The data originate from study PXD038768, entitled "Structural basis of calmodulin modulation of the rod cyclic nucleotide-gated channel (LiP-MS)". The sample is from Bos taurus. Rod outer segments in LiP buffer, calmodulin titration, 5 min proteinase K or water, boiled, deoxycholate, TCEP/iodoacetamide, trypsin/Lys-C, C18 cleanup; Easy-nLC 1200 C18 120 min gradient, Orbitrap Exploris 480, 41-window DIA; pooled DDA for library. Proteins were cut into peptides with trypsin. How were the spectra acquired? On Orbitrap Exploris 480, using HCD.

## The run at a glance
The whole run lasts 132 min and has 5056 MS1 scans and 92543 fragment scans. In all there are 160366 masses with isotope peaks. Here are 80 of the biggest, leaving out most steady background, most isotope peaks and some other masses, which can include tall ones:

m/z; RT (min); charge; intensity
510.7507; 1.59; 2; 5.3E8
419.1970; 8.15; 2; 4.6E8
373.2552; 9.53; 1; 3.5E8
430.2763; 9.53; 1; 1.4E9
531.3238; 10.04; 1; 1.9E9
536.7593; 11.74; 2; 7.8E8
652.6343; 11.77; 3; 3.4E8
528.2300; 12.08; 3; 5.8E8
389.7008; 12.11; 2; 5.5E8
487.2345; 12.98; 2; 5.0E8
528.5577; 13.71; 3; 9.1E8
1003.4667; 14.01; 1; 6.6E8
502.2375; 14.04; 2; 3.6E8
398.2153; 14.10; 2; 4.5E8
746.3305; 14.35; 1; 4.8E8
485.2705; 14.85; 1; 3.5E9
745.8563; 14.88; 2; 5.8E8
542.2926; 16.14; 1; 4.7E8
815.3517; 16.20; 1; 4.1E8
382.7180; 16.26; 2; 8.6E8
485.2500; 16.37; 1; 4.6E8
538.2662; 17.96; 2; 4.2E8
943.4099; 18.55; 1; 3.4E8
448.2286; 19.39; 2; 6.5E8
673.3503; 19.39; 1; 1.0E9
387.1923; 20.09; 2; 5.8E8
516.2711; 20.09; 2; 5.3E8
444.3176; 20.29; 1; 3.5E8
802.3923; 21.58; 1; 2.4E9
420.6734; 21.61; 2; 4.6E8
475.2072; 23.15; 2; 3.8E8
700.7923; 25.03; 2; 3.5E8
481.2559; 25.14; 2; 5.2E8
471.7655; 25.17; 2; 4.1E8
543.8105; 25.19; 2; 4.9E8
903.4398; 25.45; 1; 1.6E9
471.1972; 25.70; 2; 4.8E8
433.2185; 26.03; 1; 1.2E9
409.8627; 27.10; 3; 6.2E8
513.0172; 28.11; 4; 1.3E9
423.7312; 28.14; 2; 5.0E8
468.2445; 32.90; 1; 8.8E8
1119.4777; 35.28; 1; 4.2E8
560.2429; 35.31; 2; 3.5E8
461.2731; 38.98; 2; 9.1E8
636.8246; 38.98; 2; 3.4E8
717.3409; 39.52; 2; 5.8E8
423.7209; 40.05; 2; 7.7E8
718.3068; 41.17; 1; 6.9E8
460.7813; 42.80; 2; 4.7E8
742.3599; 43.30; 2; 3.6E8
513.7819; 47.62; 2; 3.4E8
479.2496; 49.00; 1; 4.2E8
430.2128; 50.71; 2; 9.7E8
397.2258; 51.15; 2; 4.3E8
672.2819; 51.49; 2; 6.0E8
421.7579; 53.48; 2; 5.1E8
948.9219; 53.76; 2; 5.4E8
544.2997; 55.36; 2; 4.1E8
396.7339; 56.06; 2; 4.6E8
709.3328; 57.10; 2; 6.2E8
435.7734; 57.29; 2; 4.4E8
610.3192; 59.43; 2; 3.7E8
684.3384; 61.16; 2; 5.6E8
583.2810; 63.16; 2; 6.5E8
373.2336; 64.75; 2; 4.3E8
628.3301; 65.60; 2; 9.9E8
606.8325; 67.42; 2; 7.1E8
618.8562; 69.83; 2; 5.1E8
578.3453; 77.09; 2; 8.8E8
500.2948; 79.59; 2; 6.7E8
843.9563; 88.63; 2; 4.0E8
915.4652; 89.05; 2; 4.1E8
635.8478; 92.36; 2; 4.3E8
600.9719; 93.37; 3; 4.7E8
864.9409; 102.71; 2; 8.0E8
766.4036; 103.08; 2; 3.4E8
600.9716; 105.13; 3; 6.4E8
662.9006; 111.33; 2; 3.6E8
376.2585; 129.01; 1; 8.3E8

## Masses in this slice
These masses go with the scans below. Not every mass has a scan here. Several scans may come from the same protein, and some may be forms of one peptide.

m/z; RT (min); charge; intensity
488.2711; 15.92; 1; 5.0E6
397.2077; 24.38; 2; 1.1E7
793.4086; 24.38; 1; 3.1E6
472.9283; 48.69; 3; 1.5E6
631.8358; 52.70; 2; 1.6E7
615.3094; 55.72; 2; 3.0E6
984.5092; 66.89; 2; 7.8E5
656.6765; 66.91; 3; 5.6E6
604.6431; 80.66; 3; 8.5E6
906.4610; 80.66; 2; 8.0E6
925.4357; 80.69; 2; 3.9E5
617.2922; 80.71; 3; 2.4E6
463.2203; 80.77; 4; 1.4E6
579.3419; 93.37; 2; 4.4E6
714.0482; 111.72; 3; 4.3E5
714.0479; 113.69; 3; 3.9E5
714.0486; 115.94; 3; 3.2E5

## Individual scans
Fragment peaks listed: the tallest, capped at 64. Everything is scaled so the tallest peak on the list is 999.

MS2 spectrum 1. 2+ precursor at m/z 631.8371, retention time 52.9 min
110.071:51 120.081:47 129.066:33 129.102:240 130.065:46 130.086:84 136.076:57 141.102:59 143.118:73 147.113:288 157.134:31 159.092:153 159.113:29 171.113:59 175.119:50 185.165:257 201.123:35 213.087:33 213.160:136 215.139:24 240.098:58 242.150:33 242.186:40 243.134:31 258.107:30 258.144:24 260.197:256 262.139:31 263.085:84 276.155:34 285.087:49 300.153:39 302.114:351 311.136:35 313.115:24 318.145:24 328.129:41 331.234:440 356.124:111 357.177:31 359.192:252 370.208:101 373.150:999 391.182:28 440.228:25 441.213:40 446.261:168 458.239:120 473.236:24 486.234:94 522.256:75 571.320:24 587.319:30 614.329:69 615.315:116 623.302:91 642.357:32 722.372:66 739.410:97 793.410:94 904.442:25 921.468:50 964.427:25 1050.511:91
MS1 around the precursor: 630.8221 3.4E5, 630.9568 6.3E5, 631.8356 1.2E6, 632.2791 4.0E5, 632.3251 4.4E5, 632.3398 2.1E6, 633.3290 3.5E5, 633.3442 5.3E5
Leading candidate: VLEQAVTYPDK
Match probability: 99%
From: Rhodopsin kinase GRK1 (GRK1, P28327)
Explained peaks: y1-H2O = 129.102; y1-NH3 = 130.086; imm Y = 136.076; y1 = 147.113; a2 = 185.165; b2 = 213.160; y2 = 262.139; y3 = 359.192; y4 = 522.256; y5 = 623.302; y6 = 722.372; y7 = 793.410; y8-NH3 = 904.442; y8 = 921.468; y9 = 1050.511

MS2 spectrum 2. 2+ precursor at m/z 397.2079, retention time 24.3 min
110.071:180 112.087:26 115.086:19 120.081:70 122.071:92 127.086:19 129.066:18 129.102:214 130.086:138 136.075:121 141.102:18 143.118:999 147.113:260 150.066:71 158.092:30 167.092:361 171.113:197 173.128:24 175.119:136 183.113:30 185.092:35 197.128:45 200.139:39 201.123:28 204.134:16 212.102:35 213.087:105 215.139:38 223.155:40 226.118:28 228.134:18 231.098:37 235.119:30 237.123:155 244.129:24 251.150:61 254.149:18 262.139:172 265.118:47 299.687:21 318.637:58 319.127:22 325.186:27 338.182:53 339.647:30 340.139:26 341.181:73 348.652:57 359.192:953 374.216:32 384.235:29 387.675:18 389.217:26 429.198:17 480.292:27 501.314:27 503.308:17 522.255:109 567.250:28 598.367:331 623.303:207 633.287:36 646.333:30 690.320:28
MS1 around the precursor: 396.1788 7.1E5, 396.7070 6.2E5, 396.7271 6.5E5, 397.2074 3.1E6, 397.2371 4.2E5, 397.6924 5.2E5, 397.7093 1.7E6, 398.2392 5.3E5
Compared with scan 1, this peptide measures about 469.26 Da lighter. Recurring here: scan 1's y1, y2, y3, y4 and y5.
Leading candidate: AVTYPDK
Match probability: 99%
From: Rhodopsin kinase GRK1 (GRK1, P28327)
Explained peaks: y1-H2O = 129.102; y1-NH3 = 130.086; imm Y = 136.075; a2 = 143.118; y1 = 147.113; b2 = 171.113; internal-VT-CO = 173.128; internal-VT-H2O = 183.113; internal-PD-CO = 185.092; internal-VT = 201.123; internal-PD = 213.087; internal-TY-CO = 237.123; y2-H2O = 244.129; b3-H2O = 254.149; y2 = 262.139; internal-TY = 265.118; y3-H2O = 341.181; y3 = 359.192; y4 = 522.255; y5 = 623.303

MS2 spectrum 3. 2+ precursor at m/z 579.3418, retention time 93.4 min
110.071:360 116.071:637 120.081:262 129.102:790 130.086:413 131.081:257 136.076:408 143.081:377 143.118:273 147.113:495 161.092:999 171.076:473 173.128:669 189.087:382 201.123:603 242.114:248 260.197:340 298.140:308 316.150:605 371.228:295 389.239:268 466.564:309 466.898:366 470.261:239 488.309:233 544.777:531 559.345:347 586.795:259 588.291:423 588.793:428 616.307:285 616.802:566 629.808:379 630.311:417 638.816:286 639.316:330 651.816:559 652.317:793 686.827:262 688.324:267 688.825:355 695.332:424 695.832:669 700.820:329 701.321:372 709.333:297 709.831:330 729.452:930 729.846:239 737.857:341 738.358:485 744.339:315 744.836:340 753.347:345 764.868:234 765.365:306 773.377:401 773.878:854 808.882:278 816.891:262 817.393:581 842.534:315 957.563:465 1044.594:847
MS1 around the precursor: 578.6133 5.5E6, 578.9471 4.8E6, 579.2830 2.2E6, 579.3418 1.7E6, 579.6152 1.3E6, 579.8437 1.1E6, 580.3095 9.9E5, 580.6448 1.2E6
Leading candidate: ISDLGLAVELK
Match probability: 99%
From: Rhodopsin kinase GRK1 (GRK1, P28327)
Explained peaks: y1-H2O = 129.102; y1-NH3 = 130.086; y1 = 147.113; a2 = 173.128; b2 = 201.123; y2 = 260.197; b3-H2O = 298.140; b3 = 316.150; y3-H2O = 371.228; y3 = 389.239; y4 = 488.309; y5 = 559.345; y7 = 729.452; y8 = 842.534; y9 = 957.563; y10 = 1044.594

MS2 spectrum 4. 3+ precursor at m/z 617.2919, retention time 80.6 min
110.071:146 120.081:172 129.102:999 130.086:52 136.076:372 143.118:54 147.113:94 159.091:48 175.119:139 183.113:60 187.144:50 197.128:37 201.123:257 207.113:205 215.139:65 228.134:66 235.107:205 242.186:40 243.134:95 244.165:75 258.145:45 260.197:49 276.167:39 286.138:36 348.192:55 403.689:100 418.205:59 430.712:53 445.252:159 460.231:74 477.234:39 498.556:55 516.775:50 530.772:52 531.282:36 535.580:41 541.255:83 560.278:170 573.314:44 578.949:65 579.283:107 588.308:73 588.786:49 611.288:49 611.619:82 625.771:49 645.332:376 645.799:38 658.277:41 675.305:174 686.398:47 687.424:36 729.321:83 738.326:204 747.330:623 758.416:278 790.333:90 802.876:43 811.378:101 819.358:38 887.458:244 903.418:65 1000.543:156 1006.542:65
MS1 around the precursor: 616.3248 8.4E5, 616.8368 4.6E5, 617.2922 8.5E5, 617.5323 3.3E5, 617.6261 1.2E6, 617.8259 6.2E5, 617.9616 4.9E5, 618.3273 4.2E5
Leading candidate: DLKPENVLLDDDGNVR, carrying a calcium ion in place of two protons (+37.947 Da) at an undetermined site
Match probability: 90%
From: Rhodopsin kinase GRK1 (GRK1, P28327)
Explained peaks: y1 = 175.119; a2 = 201.123; y4 = 445.252; y13³⁺ = 498.556; b9²⁺ = 530.772; y14³⁺ = 541.255; y5 = 560.278; y15³⁺ = 578.949; b10-H2O²⁺ = 579.283; p-H2O³⁺ = 611.288; p-NH3³⁺ = 611.619; b11²⁺ = 645.799; y6-NH3 = 658.277; y6 = 675.305; y13-H2O²⁺ = 738.326; y13²⁺ = 747.330; y7 = 790.333; y14²⁺ = 811.378; y8 = 903.418

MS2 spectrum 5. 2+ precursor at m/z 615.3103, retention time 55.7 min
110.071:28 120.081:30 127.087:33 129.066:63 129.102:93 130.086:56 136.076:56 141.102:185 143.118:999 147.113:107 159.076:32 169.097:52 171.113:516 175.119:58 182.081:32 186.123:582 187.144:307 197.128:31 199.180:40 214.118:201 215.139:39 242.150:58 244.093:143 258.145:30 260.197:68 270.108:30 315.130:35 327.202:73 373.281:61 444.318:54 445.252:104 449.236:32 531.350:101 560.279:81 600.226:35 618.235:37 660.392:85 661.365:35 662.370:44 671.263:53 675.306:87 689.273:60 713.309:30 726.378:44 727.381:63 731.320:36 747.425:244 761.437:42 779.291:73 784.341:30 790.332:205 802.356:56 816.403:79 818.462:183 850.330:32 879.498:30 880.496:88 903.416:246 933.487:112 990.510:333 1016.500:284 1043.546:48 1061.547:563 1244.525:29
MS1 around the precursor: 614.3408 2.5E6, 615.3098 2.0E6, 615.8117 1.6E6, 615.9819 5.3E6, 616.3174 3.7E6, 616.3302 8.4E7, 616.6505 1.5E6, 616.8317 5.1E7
Compared with scan 4, this peptide measures about 620.25 Da lighter. Recurring here: that scan's y1, y4, y5, y6, y7 and y8.
Leading candidate: NVLLDDDGNVR
Match probability: 99%
From: Rhodopsin kinase GRK1 (GRK1, P28327)
Explained peaks: y1 = 175.119; a2 = 186.123; b2 = 214.118; b3 = 327.202; y4 = 445.252; y5 = 560.279; y6 = 675.306; y7 = 790.332; y8 = 903.416; y9 = 1016.500

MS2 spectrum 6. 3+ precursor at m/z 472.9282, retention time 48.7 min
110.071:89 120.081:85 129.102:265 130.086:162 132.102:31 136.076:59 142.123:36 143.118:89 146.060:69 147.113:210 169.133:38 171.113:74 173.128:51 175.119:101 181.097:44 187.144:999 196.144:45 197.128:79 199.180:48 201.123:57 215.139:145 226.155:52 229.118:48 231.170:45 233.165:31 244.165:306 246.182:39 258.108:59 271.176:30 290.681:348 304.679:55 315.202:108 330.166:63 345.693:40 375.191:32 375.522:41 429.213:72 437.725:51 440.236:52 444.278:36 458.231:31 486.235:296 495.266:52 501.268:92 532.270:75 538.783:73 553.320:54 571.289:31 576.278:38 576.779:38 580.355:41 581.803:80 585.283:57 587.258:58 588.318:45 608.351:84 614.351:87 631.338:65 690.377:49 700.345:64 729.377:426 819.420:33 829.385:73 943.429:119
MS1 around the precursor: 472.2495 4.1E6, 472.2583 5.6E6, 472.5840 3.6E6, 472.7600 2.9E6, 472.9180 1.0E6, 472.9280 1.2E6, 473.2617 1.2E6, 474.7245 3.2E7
Leading candidate: QIVSGLEHLHQR
Match probability: 90%
From: Rhodopsin kinase GRK1 (GRK1, P28327)
Explained peaks: imm H = 110.071; y1 = 175.119; y5²⁺ = 345.693; y3 = 440.236; y8²⁺ = 495.266; y9²⁺ = 538.783; y4 = 553.320; y10²⁺ = 588.318; y5 = 690.377; y6 = 819.420

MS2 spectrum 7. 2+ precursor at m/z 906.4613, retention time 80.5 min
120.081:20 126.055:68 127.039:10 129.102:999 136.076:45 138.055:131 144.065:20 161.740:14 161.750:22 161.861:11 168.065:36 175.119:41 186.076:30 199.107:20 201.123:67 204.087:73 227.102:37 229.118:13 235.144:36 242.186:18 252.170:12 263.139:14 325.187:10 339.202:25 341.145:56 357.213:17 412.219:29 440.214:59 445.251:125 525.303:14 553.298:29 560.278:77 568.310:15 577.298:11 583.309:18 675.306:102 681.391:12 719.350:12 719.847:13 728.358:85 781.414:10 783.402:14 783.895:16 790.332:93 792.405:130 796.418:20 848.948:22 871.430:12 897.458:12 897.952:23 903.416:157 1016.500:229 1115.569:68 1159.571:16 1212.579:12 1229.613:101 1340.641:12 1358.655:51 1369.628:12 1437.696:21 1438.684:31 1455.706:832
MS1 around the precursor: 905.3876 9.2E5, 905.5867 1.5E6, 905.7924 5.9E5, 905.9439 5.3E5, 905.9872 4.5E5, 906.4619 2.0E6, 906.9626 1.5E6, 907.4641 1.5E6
Against scan 4, this peptide measures about 37.95 Da lighter. Recurring here: scan 4's y1, y4, y5, y6, y7 and y8. Moved by the same mass, divided by the ion's charge: scan 4's y13²⁺ to 728.358, y14²⁺ to 792.405.
Leading candidate: DLKPENVLLDDDGNVR
Match probability: 99%
From: Rhodopsin kinase GRK1 (GRK1, P28327)
Explained peaks: y1 = 175.119; internal-PE-CO = 199.107; a2 = 201.123; internal-PE = 227.102; b2 = 229.118; internal-LK = 242.186; b3-H2O = 339.202; internal-PEN = 341.145; b3 = 357.213; internal-PENV = 440.214; y4 = 445.251; internal-PENVL = 553.298; y5 = 560.278; b5 = 583.309; y6 = 675.306; y13-H2O²⁺ = 719.350; y13-NH3²⁺ = 719.847; y13²⁺ = 728.358; y14-H2O²⁺ = 783.402; y14-NH3²⁺ = 783.895; y7 = 790.332; y14²⁺ = 792.405; b7 = 796.418; y15²⁺ = 848.948; p-H2O²⁺ = 897.458; p-NH3²⁺ = 897.952; y8 = 903.416; y9 = 1016.500; y10 = 1115.569; y11-NH3 = 1212.579; y11 = 1229.613; y12-H2O = 1340.641; y12 = 1358.655; y13-H2O = 1437.696; y13-NH3 = 1438.684; y13 = 1455.706

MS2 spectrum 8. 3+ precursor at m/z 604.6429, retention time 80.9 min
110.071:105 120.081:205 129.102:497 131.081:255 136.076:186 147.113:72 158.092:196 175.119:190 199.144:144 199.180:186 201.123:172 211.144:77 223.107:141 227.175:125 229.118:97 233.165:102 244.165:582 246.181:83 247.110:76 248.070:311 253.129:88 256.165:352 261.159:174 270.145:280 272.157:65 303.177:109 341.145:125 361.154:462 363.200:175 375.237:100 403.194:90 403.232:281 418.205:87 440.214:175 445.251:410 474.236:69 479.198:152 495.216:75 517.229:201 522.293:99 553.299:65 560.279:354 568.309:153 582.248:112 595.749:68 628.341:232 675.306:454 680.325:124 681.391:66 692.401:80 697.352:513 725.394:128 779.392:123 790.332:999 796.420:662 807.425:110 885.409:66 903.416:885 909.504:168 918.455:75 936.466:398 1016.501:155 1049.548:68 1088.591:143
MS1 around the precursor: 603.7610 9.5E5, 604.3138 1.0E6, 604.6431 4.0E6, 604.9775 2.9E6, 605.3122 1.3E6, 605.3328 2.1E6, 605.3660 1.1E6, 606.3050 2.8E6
The same neutral mass as scan 7, in a different charge state and at about the same time. The peaks in common include scan 7's b7, y1, y4, y5, y6, y7, y8 and y9.
Leading candidate: DLKPENVLLDDDGNVR
Match probability: 99%
From: Rhodopsin kinase GRK1 (GRK1, P28327)
Explained peaks: y1-NH3 = 158.092; y1 = 175.119; internal-LL-CO = 199.180; a2 = 201.123; internal-LL = 227.175; b2 = 229.118; internal-PEN = 341.145; internal-PENV = 440.214; y4 = 445.251; internal-PENVL = 553.299; y5 = 560.279; y6 = 675.306; b6-NH3 = 680.325; b6 = 697.352; b7-NH3 = 779.392; y7 = 790.332; b7 = 796.420; y8-H2O = 885.409; y8 = 903.416; b8 = 909.504; y9 = 1016.501

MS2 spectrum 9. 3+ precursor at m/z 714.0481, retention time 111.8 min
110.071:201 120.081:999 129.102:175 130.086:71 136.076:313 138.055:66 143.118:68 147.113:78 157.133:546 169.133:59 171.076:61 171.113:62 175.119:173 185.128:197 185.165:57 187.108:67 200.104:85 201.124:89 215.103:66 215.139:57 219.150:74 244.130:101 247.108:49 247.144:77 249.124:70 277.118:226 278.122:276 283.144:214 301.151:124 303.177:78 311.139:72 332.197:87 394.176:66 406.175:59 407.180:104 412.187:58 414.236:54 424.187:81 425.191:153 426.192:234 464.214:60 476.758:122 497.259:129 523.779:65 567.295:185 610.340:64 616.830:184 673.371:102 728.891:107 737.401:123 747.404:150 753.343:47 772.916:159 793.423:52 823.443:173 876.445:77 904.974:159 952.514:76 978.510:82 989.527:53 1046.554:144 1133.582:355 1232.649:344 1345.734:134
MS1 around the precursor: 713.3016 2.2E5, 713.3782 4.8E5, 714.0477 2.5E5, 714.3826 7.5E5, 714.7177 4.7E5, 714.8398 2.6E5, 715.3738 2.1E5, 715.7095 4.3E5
Leading candidate: AIFYTAQIVSGLEHLH(cam)QR
Match probability: 90%
From: Rhodopsin kinase GRK1 (GRK1, P28327)
Explained peaks: imm H = 110.071; imm F = 120.081; imm Y = 136.076; internal-GL-CO = 143.118; a2 = 157.133; internal-GL = 171.113; y1 = 175.119; b2 = 185.128; internal-VS = 187.108; internal-AQ = 200.104; internal-VSG = 244.130; internal-FY-CO = 283.144; internal-TAQ = 301.151; y2 = 303.177; internal-FY = 311.139; b3 = 332.197; internal-FYT-H2O = 394.176; internal-FYT = 412.187; internal-TAQI = 414.236; internal-YTAQ = 464.214; y3 = 497.259; y8²⁺ = 523.779; y9²⁺ = 567.295; y4 = 610.340; y10²⁺ = 616.830; y11²⁺ = 673.371; y12-NH3²⁺ = 728.891; y12²⁺ = 737.401; y5 = 747.404; y13²⁺ = 772.916; y14²⁺ = 823.443; y6 = 876.445; y15²⁺ = 904.974; y16²⁺ = 978.510; y7 = 989.527; y8 = 1046.554; y9 = 1133.582; y10 = 1232.649; y11 = 1345.734

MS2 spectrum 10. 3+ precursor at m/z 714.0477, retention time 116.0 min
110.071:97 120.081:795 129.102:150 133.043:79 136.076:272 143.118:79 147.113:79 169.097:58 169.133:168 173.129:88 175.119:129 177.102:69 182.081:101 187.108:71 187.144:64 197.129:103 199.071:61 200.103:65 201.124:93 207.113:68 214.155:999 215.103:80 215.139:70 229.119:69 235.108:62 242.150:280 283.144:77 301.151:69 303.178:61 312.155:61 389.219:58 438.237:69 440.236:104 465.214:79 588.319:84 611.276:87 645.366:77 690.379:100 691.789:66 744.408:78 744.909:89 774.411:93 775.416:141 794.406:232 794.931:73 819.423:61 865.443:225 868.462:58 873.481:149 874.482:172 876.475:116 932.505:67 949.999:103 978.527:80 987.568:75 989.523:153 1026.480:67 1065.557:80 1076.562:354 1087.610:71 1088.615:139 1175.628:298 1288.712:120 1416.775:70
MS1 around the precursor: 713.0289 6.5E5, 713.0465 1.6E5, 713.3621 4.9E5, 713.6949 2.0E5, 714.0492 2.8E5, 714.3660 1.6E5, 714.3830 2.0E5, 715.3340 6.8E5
Relative to scan 6, the neutral mass is about 723.36 Da heavier. The peaks in common include scan 6's y1, y3, y5, y6 and y10²⁺.
Leading candidate: (cam)-AIFYTAQIVSGLEHLHQR
Match probability: 65%
Could also be: another sequence or form [35%]
From: Rhodopsin kinase GRK1 (GRK1, P28327), if the peptide is right
Explained peaks: imm H = 110.071; imm F = 120.081; imm Y = 136.076; internal-VS-H2O = 169.097; y1 = 175.119; internal-VS = 187.108; internal-AQ = 200.103; a2 = 214.155; b2 = 242.150; internal-TAQ = 301.151; y2 = 303.178; b3 = 389.219; y3 = 440.236; y10²⁺ = 588.319; y5 = 690.379; y13²⁺ = 744.408; y13²⁺ iso1 = 744.909; b14²⁺ = 794.406; y14²⁺ = 794.931; y6 = 819.423; y7 = 932.505; y16²⁺ = 949.999; y8 = 989.523; y9 = 1076.562; y10 = 1175.628; y11 = 1288.712; y12 = 1416.775

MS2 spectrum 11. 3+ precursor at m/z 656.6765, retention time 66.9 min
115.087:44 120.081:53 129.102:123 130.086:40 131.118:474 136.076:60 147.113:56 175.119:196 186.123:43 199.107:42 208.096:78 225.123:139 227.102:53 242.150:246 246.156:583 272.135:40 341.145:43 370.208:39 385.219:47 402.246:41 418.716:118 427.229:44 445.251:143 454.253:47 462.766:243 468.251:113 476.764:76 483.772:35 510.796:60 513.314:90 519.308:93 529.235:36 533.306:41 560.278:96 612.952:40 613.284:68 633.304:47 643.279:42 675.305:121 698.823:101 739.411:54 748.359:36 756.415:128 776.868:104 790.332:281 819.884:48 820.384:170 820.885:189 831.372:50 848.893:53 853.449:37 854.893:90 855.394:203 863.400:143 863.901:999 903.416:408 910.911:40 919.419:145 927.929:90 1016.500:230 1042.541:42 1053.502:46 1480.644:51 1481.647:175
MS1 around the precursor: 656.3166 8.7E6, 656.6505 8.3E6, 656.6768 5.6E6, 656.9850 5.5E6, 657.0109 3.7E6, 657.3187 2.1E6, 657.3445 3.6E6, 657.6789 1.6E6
Relative to scan 7, this peptide measures about 156.10 Da heavier. Shared peaks include scan 7's y1, y4, y5, y6, y7, y8 and y9. Shifted by that mass: that scan's b2 to 385.219 (b3 here), b3 to 513.314 (b4 here), b5 to 739.411 (b6 here).
Leading candidate: RDLKPENVLLDDDGNVR
Match probability: 99%
From: Rhodopsin kinase GRK1 (GRK1, P28327)
Explained peaks: y1 = 175.119; b2 = 272.135; internal-PEN = 341.145; b6²⁺ = 370.208; b3 = 385.219; b7-NH3²⁺ = 418.716; b7²⁺ = 427.229; y4 = 445.251; b8-NH3²⁺ = 468.251; b8²⁺ = 476.764; b4 = 513.314; b9²⁺ = 533.306; y5 = 560.278; y6 = 675.305; b6 = 739.411; y7 = 790.332; b7 = 853.449; y8 = 903.416; y9 = 1016.500

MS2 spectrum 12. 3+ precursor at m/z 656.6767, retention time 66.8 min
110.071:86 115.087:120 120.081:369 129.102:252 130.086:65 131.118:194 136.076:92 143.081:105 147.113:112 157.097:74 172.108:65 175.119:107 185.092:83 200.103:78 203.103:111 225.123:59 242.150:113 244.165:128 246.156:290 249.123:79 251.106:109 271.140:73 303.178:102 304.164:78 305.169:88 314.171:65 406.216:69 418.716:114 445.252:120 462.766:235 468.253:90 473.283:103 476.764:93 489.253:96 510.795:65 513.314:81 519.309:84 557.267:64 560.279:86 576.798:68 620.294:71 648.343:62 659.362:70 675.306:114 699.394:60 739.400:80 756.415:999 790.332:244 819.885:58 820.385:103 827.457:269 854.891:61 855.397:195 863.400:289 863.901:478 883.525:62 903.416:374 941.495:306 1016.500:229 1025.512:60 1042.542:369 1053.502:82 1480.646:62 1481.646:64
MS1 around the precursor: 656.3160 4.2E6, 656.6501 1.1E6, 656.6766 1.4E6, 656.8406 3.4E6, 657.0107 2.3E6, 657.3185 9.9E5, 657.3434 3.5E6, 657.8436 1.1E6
Same precursor as scan 11 and at about the same time. Recurring here: scan 11's b8²⁺, y1, y4, y5, y6, y7, y8 and y9.
Leading candidate: RDLKPENVLLDDDGNVR
Match probability: 99%
From: Rhodopsin kinase GRK1 (GRK1, P28327)
Explained peaks: y1 = 175.119; b7-NH3²⁺ = 418.716; y4 = 445.252; b8-NH3²⁺ = 468.253; b8²⁺ = 476.764; b4 = 513.314; y5 = 560.279; y6 = 675.306; y7 = 790.332; y8 = 903.416; y9 = 1016.500

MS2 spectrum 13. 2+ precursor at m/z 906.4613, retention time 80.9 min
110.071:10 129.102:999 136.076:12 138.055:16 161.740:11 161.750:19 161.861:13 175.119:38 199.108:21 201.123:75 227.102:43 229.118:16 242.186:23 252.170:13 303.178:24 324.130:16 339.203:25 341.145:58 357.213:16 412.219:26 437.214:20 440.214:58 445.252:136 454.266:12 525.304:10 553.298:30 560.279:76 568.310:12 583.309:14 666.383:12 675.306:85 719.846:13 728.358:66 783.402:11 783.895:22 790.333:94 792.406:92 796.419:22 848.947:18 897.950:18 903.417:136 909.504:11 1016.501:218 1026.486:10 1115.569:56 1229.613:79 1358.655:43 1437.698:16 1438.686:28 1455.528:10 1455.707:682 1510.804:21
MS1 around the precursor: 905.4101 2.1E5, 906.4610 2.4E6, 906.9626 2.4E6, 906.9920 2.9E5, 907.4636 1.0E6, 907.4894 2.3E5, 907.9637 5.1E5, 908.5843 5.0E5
Same precursor as scan 7 and at about the same time. Shared peaks include that scan's y9, y10, y11, y12, y13, y13²⁺, y14²⁺ and y15²⁺.
Leading candidate: DLKPENVLLDDDGNVR
Match probability: 99%
From: Rhodopsin kinase GRK1 (GRK1, P28327)
Explained peaks: y1 = 175.119; internal-PE-CO = 199.108; a2 = 201.123; internal-PE = 227.102; b2 = 229.118; internal-LK = 242.186; b3-H2O = 339.203; internal-PEN = 341.145; b3 = 357.213; internal-PENV = 440.214; y4 = 445.252; b4 = 454.266; internal-PENVL = 553.298; y5 = 560.279; b5 = 583.309; internal-PENVLL = 666.383; y6 = 675.306; y13-NH3²⁺ = 719.846; y13²⁺ = 728.358; y14-H2O²⁺ = 783.402; y14-NH3²⁺ = 783.895; y7 = 790.333; y14²⁺ = 792.406; b7 = 796.419; y15²⁺ = 848.947; p-NH3²⁺ = 897.950; y8 = 903.417; b8 = 909.504; y9 = 1016.501; y10 = 1115.569; y11 = 1229.613; y12 = 1358.655; y13-H2O = 1437.698; y13-NH3 = 1438.686; y13 = 1455.707

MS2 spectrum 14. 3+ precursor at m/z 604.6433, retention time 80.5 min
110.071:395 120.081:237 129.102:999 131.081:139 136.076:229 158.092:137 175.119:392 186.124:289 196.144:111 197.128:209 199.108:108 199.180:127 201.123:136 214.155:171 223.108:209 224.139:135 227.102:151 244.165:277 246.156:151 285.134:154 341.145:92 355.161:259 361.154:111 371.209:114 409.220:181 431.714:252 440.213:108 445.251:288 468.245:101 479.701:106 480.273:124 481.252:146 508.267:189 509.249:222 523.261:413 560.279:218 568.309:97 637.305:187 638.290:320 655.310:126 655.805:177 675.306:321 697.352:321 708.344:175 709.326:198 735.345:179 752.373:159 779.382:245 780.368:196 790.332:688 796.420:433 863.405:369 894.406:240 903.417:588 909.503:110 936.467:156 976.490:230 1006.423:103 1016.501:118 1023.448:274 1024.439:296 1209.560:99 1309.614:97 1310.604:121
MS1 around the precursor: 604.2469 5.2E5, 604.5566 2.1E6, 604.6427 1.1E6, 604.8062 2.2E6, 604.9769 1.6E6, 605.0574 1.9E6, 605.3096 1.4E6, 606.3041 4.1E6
The same neutral mass as scan 7, at another charge and at about the same time. Recurring here: scan 7's b7, y1, y4, y5, y6, y7, y8 and y9.
Leading candidate: DLKPENVLLDDDGNVR
Match probability: 98%
From: Rhodopsin kinase GRK1 (GRK1, P28327)
Explained peaks: y1-NH3 = 158.092; y1 = 175.119; a2 = 201.123; internal-PEN = 341.145; internal-PENV = 440.213; y4 = 445.251; y5 = 560.279; y6 = 675.306; b6 = 697.352; y7 = 790.332; b7 = 796.420; y8 = 903.417; b8 = 909.503; y9 = 1016.501
Likely also present: QLFHPEQLITGKEDAANNYAR, charge 4, m/z 604.56; its peaks: y2 = 246.156; y3 = 409.220; y4 = 523.261; y5 = 637.305; y6 = 708.344; b6 = 752.373; y7 = 779.382; y8 = 894.406; y9 = 1023.448; y12 = 1309.614

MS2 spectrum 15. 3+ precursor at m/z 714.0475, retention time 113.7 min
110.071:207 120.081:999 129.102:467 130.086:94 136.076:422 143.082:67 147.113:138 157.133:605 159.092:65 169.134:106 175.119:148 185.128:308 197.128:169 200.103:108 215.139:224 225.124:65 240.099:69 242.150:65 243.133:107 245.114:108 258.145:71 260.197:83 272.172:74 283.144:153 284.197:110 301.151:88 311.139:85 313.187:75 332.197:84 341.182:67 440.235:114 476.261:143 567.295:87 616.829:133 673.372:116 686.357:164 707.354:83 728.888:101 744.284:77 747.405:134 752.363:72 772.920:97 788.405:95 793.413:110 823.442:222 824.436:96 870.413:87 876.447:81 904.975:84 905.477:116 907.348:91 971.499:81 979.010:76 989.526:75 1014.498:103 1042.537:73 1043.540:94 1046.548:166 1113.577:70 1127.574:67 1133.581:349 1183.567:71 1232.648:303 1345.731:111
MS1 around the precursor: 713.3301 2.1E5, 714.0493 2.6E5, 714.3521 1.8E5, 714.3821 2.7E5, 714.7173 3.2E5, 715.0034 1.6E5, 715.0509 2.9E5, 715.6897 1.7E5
Same precursor as scan 9, but 2 min later. A modification may sit on another residue here, which would move the fragments between the two sites. Recurring here: that scan's y9²⁺, y10, y10²⁺, y11, y11²⁺, y13²⁺, y14²⁺ and y15²⁺.
Leading candidate: AIFYTAQIVSGLEH(cam)LHQR
Match probability: 70%
Could also be: another sequence or form [30%]
From: Rhodopsin kinase GRK1 (GRK1, P28327), if the peptide is right
Explained peaks: imm H = 110.071; imm F = 120.081; imm Y = 136.076; a2 = 157.133; y1 = 175.119; b2 = 185.128; internal-AQ = 200.103; internal-LE-CO = 215.139; internal-LE-H2O = 225.124; internal-QI = 242.150; internal-LE = 243.133; internal-SGL = 258.145; internal-FY-CO = 283.144; internal-TAQ = 301.151; internal-FY = 311.139; internal-AQI = 313.187; b3 = 332.197; y3 = 440.235; y9²⁺ = 567.295; y10²⁺ = 616.829; y11²⁺ = 673.372; y12-NH3²⁺ = 728.888; y5 = 747.405; y13²⁺ = 772.920; y14²⁺ = 823.442; y6 = 876.447; y15²⁺ = 904.975; y15²⁺ iso1 = 905.477; y7 = 989.526; y8 = 1046.548; y9 = 1133.581; y10 = 1232.648; y11 = 1345.731

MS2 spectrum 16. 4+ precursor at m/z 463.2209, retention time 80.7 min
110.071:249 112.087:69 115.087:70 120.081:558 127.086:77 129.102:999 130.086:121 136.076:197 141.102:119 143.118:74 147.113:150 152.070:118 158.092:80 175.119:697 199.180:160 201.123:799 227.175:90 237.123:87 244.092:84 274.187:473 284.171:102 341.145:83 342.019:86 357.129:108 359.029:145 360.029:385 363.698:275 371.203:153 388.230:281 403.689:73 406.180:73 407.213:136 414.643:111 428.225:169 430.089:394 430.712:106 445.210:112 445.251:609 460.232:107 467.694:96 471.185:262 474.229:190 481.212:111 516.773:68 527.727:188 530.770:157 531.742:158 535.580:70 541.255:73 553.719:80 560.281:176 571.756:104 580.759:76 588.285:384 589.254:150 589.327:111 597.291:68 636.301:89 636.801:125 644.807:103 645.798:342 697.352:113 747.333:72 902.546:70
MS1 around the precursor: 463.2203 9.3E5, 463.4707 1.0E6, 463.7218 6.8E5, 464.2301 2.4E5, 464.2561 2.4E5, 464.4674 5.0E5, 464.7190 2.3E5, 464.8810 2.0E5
Same neutral mass as scan 4, in a different charge state and at about the same time. A modification may sit on another residue here, which would move the fragments between the two sites. Recurring here: that scan's b11²⁺, y1, y4, y5, y13²⁺ and y14³⁺.
Leading candidate: DLKPENVLLDDDGNVR + a calcium ion in place of two protons (+37.947 Da) (site open)
Match probability: 90%
From: Rhodopsin kinase GRK1 (GRK1, P28327)
Explained peaks: imm R-NH3 = 112.087; y1-NH3 = 158.092; y1 = 175.119; internal-LL-CO = 199.180; a2 = 201.123; internal-LL = 227.175; internal-EN = 244.092; y2 = 274.187; internal-PEN = 341.145; y3-NH3 = 371.203; y3 = 388.230; y7²⁺ = 414.643; y4-NH3 = 428.225; y4 = 445.251; y8²⁺ = 471.185; y9²⁺ = 527.727; y14³⁺ = 541.255; y5 = 560.281; b10²⁺ = 588.285; b11²⁺ = 645.798; b6 = 697.352; y13²⁺ = 747.333

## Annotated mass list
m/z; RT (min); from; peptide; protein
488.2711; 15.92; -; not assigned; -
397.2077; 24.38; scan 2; AVTYPDK; GRK1
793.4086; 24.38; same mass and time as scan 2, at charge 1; AVTYPDK; GRK1
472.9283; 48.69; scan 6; QIVSGLEHLHQR; GRK1
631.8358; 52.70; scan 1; VLEQAVTYPDK; GRK1
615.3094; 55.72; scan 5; NVLLDDDGNVR; GRK1
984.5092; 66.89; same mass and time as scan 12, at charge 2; RDLKPENVLLDDDGNVR; GRK1
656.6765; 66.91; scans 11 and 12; RDLKPENVLLDDDGNVR; GRK1
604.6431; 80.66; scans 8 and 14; DLKPENVLLDDDGNVR; GRK1
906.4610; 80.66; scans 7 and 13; DLKPENVLLDDDGNVR; GRK1
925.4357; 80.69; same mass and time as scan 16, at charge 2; DLKPENVLLDDDGNVR, carrying a calcium ion in place of two protons (+37.947 Da) at an undetermined site; GRK1
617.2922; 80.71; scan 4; DLKPENVLLDDDGNVR + a calcium ion in place of two protons (+37.947 Da) (site open); GRK1
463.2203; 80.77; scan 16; DLKPENVLLDDDGNVR, carrying a calcium ion in place of two protons (+37.947 Da) at an undetermined site; GRK1
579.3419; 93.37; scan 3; ISDLGLAVELK; GRK1
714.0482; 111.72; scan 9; AIFYTAQIVSGLEHLH(cam)QR; GRK1
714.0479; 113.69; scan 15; AIFYTAQIVSGLEH(cam)LHQR (uncertain); GRK1, if the peptide is right
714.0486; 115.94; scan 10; (cam)-AIFYTAQIVSGLEHLHQR (uncertain); GRK1, if the peptide is right

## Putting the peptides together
- Scans 1, 2, 3, 4, 5, 6, 7, 8, 9, 11, 12, 13, 14 and 16: 8 peptides of Rhodopsin kinase GRK1 (GRK1, P28327). These scans cover residues 291-308, 313-340 and 405-415 of its 561 residues. Scans 10 and 15 may belong here too.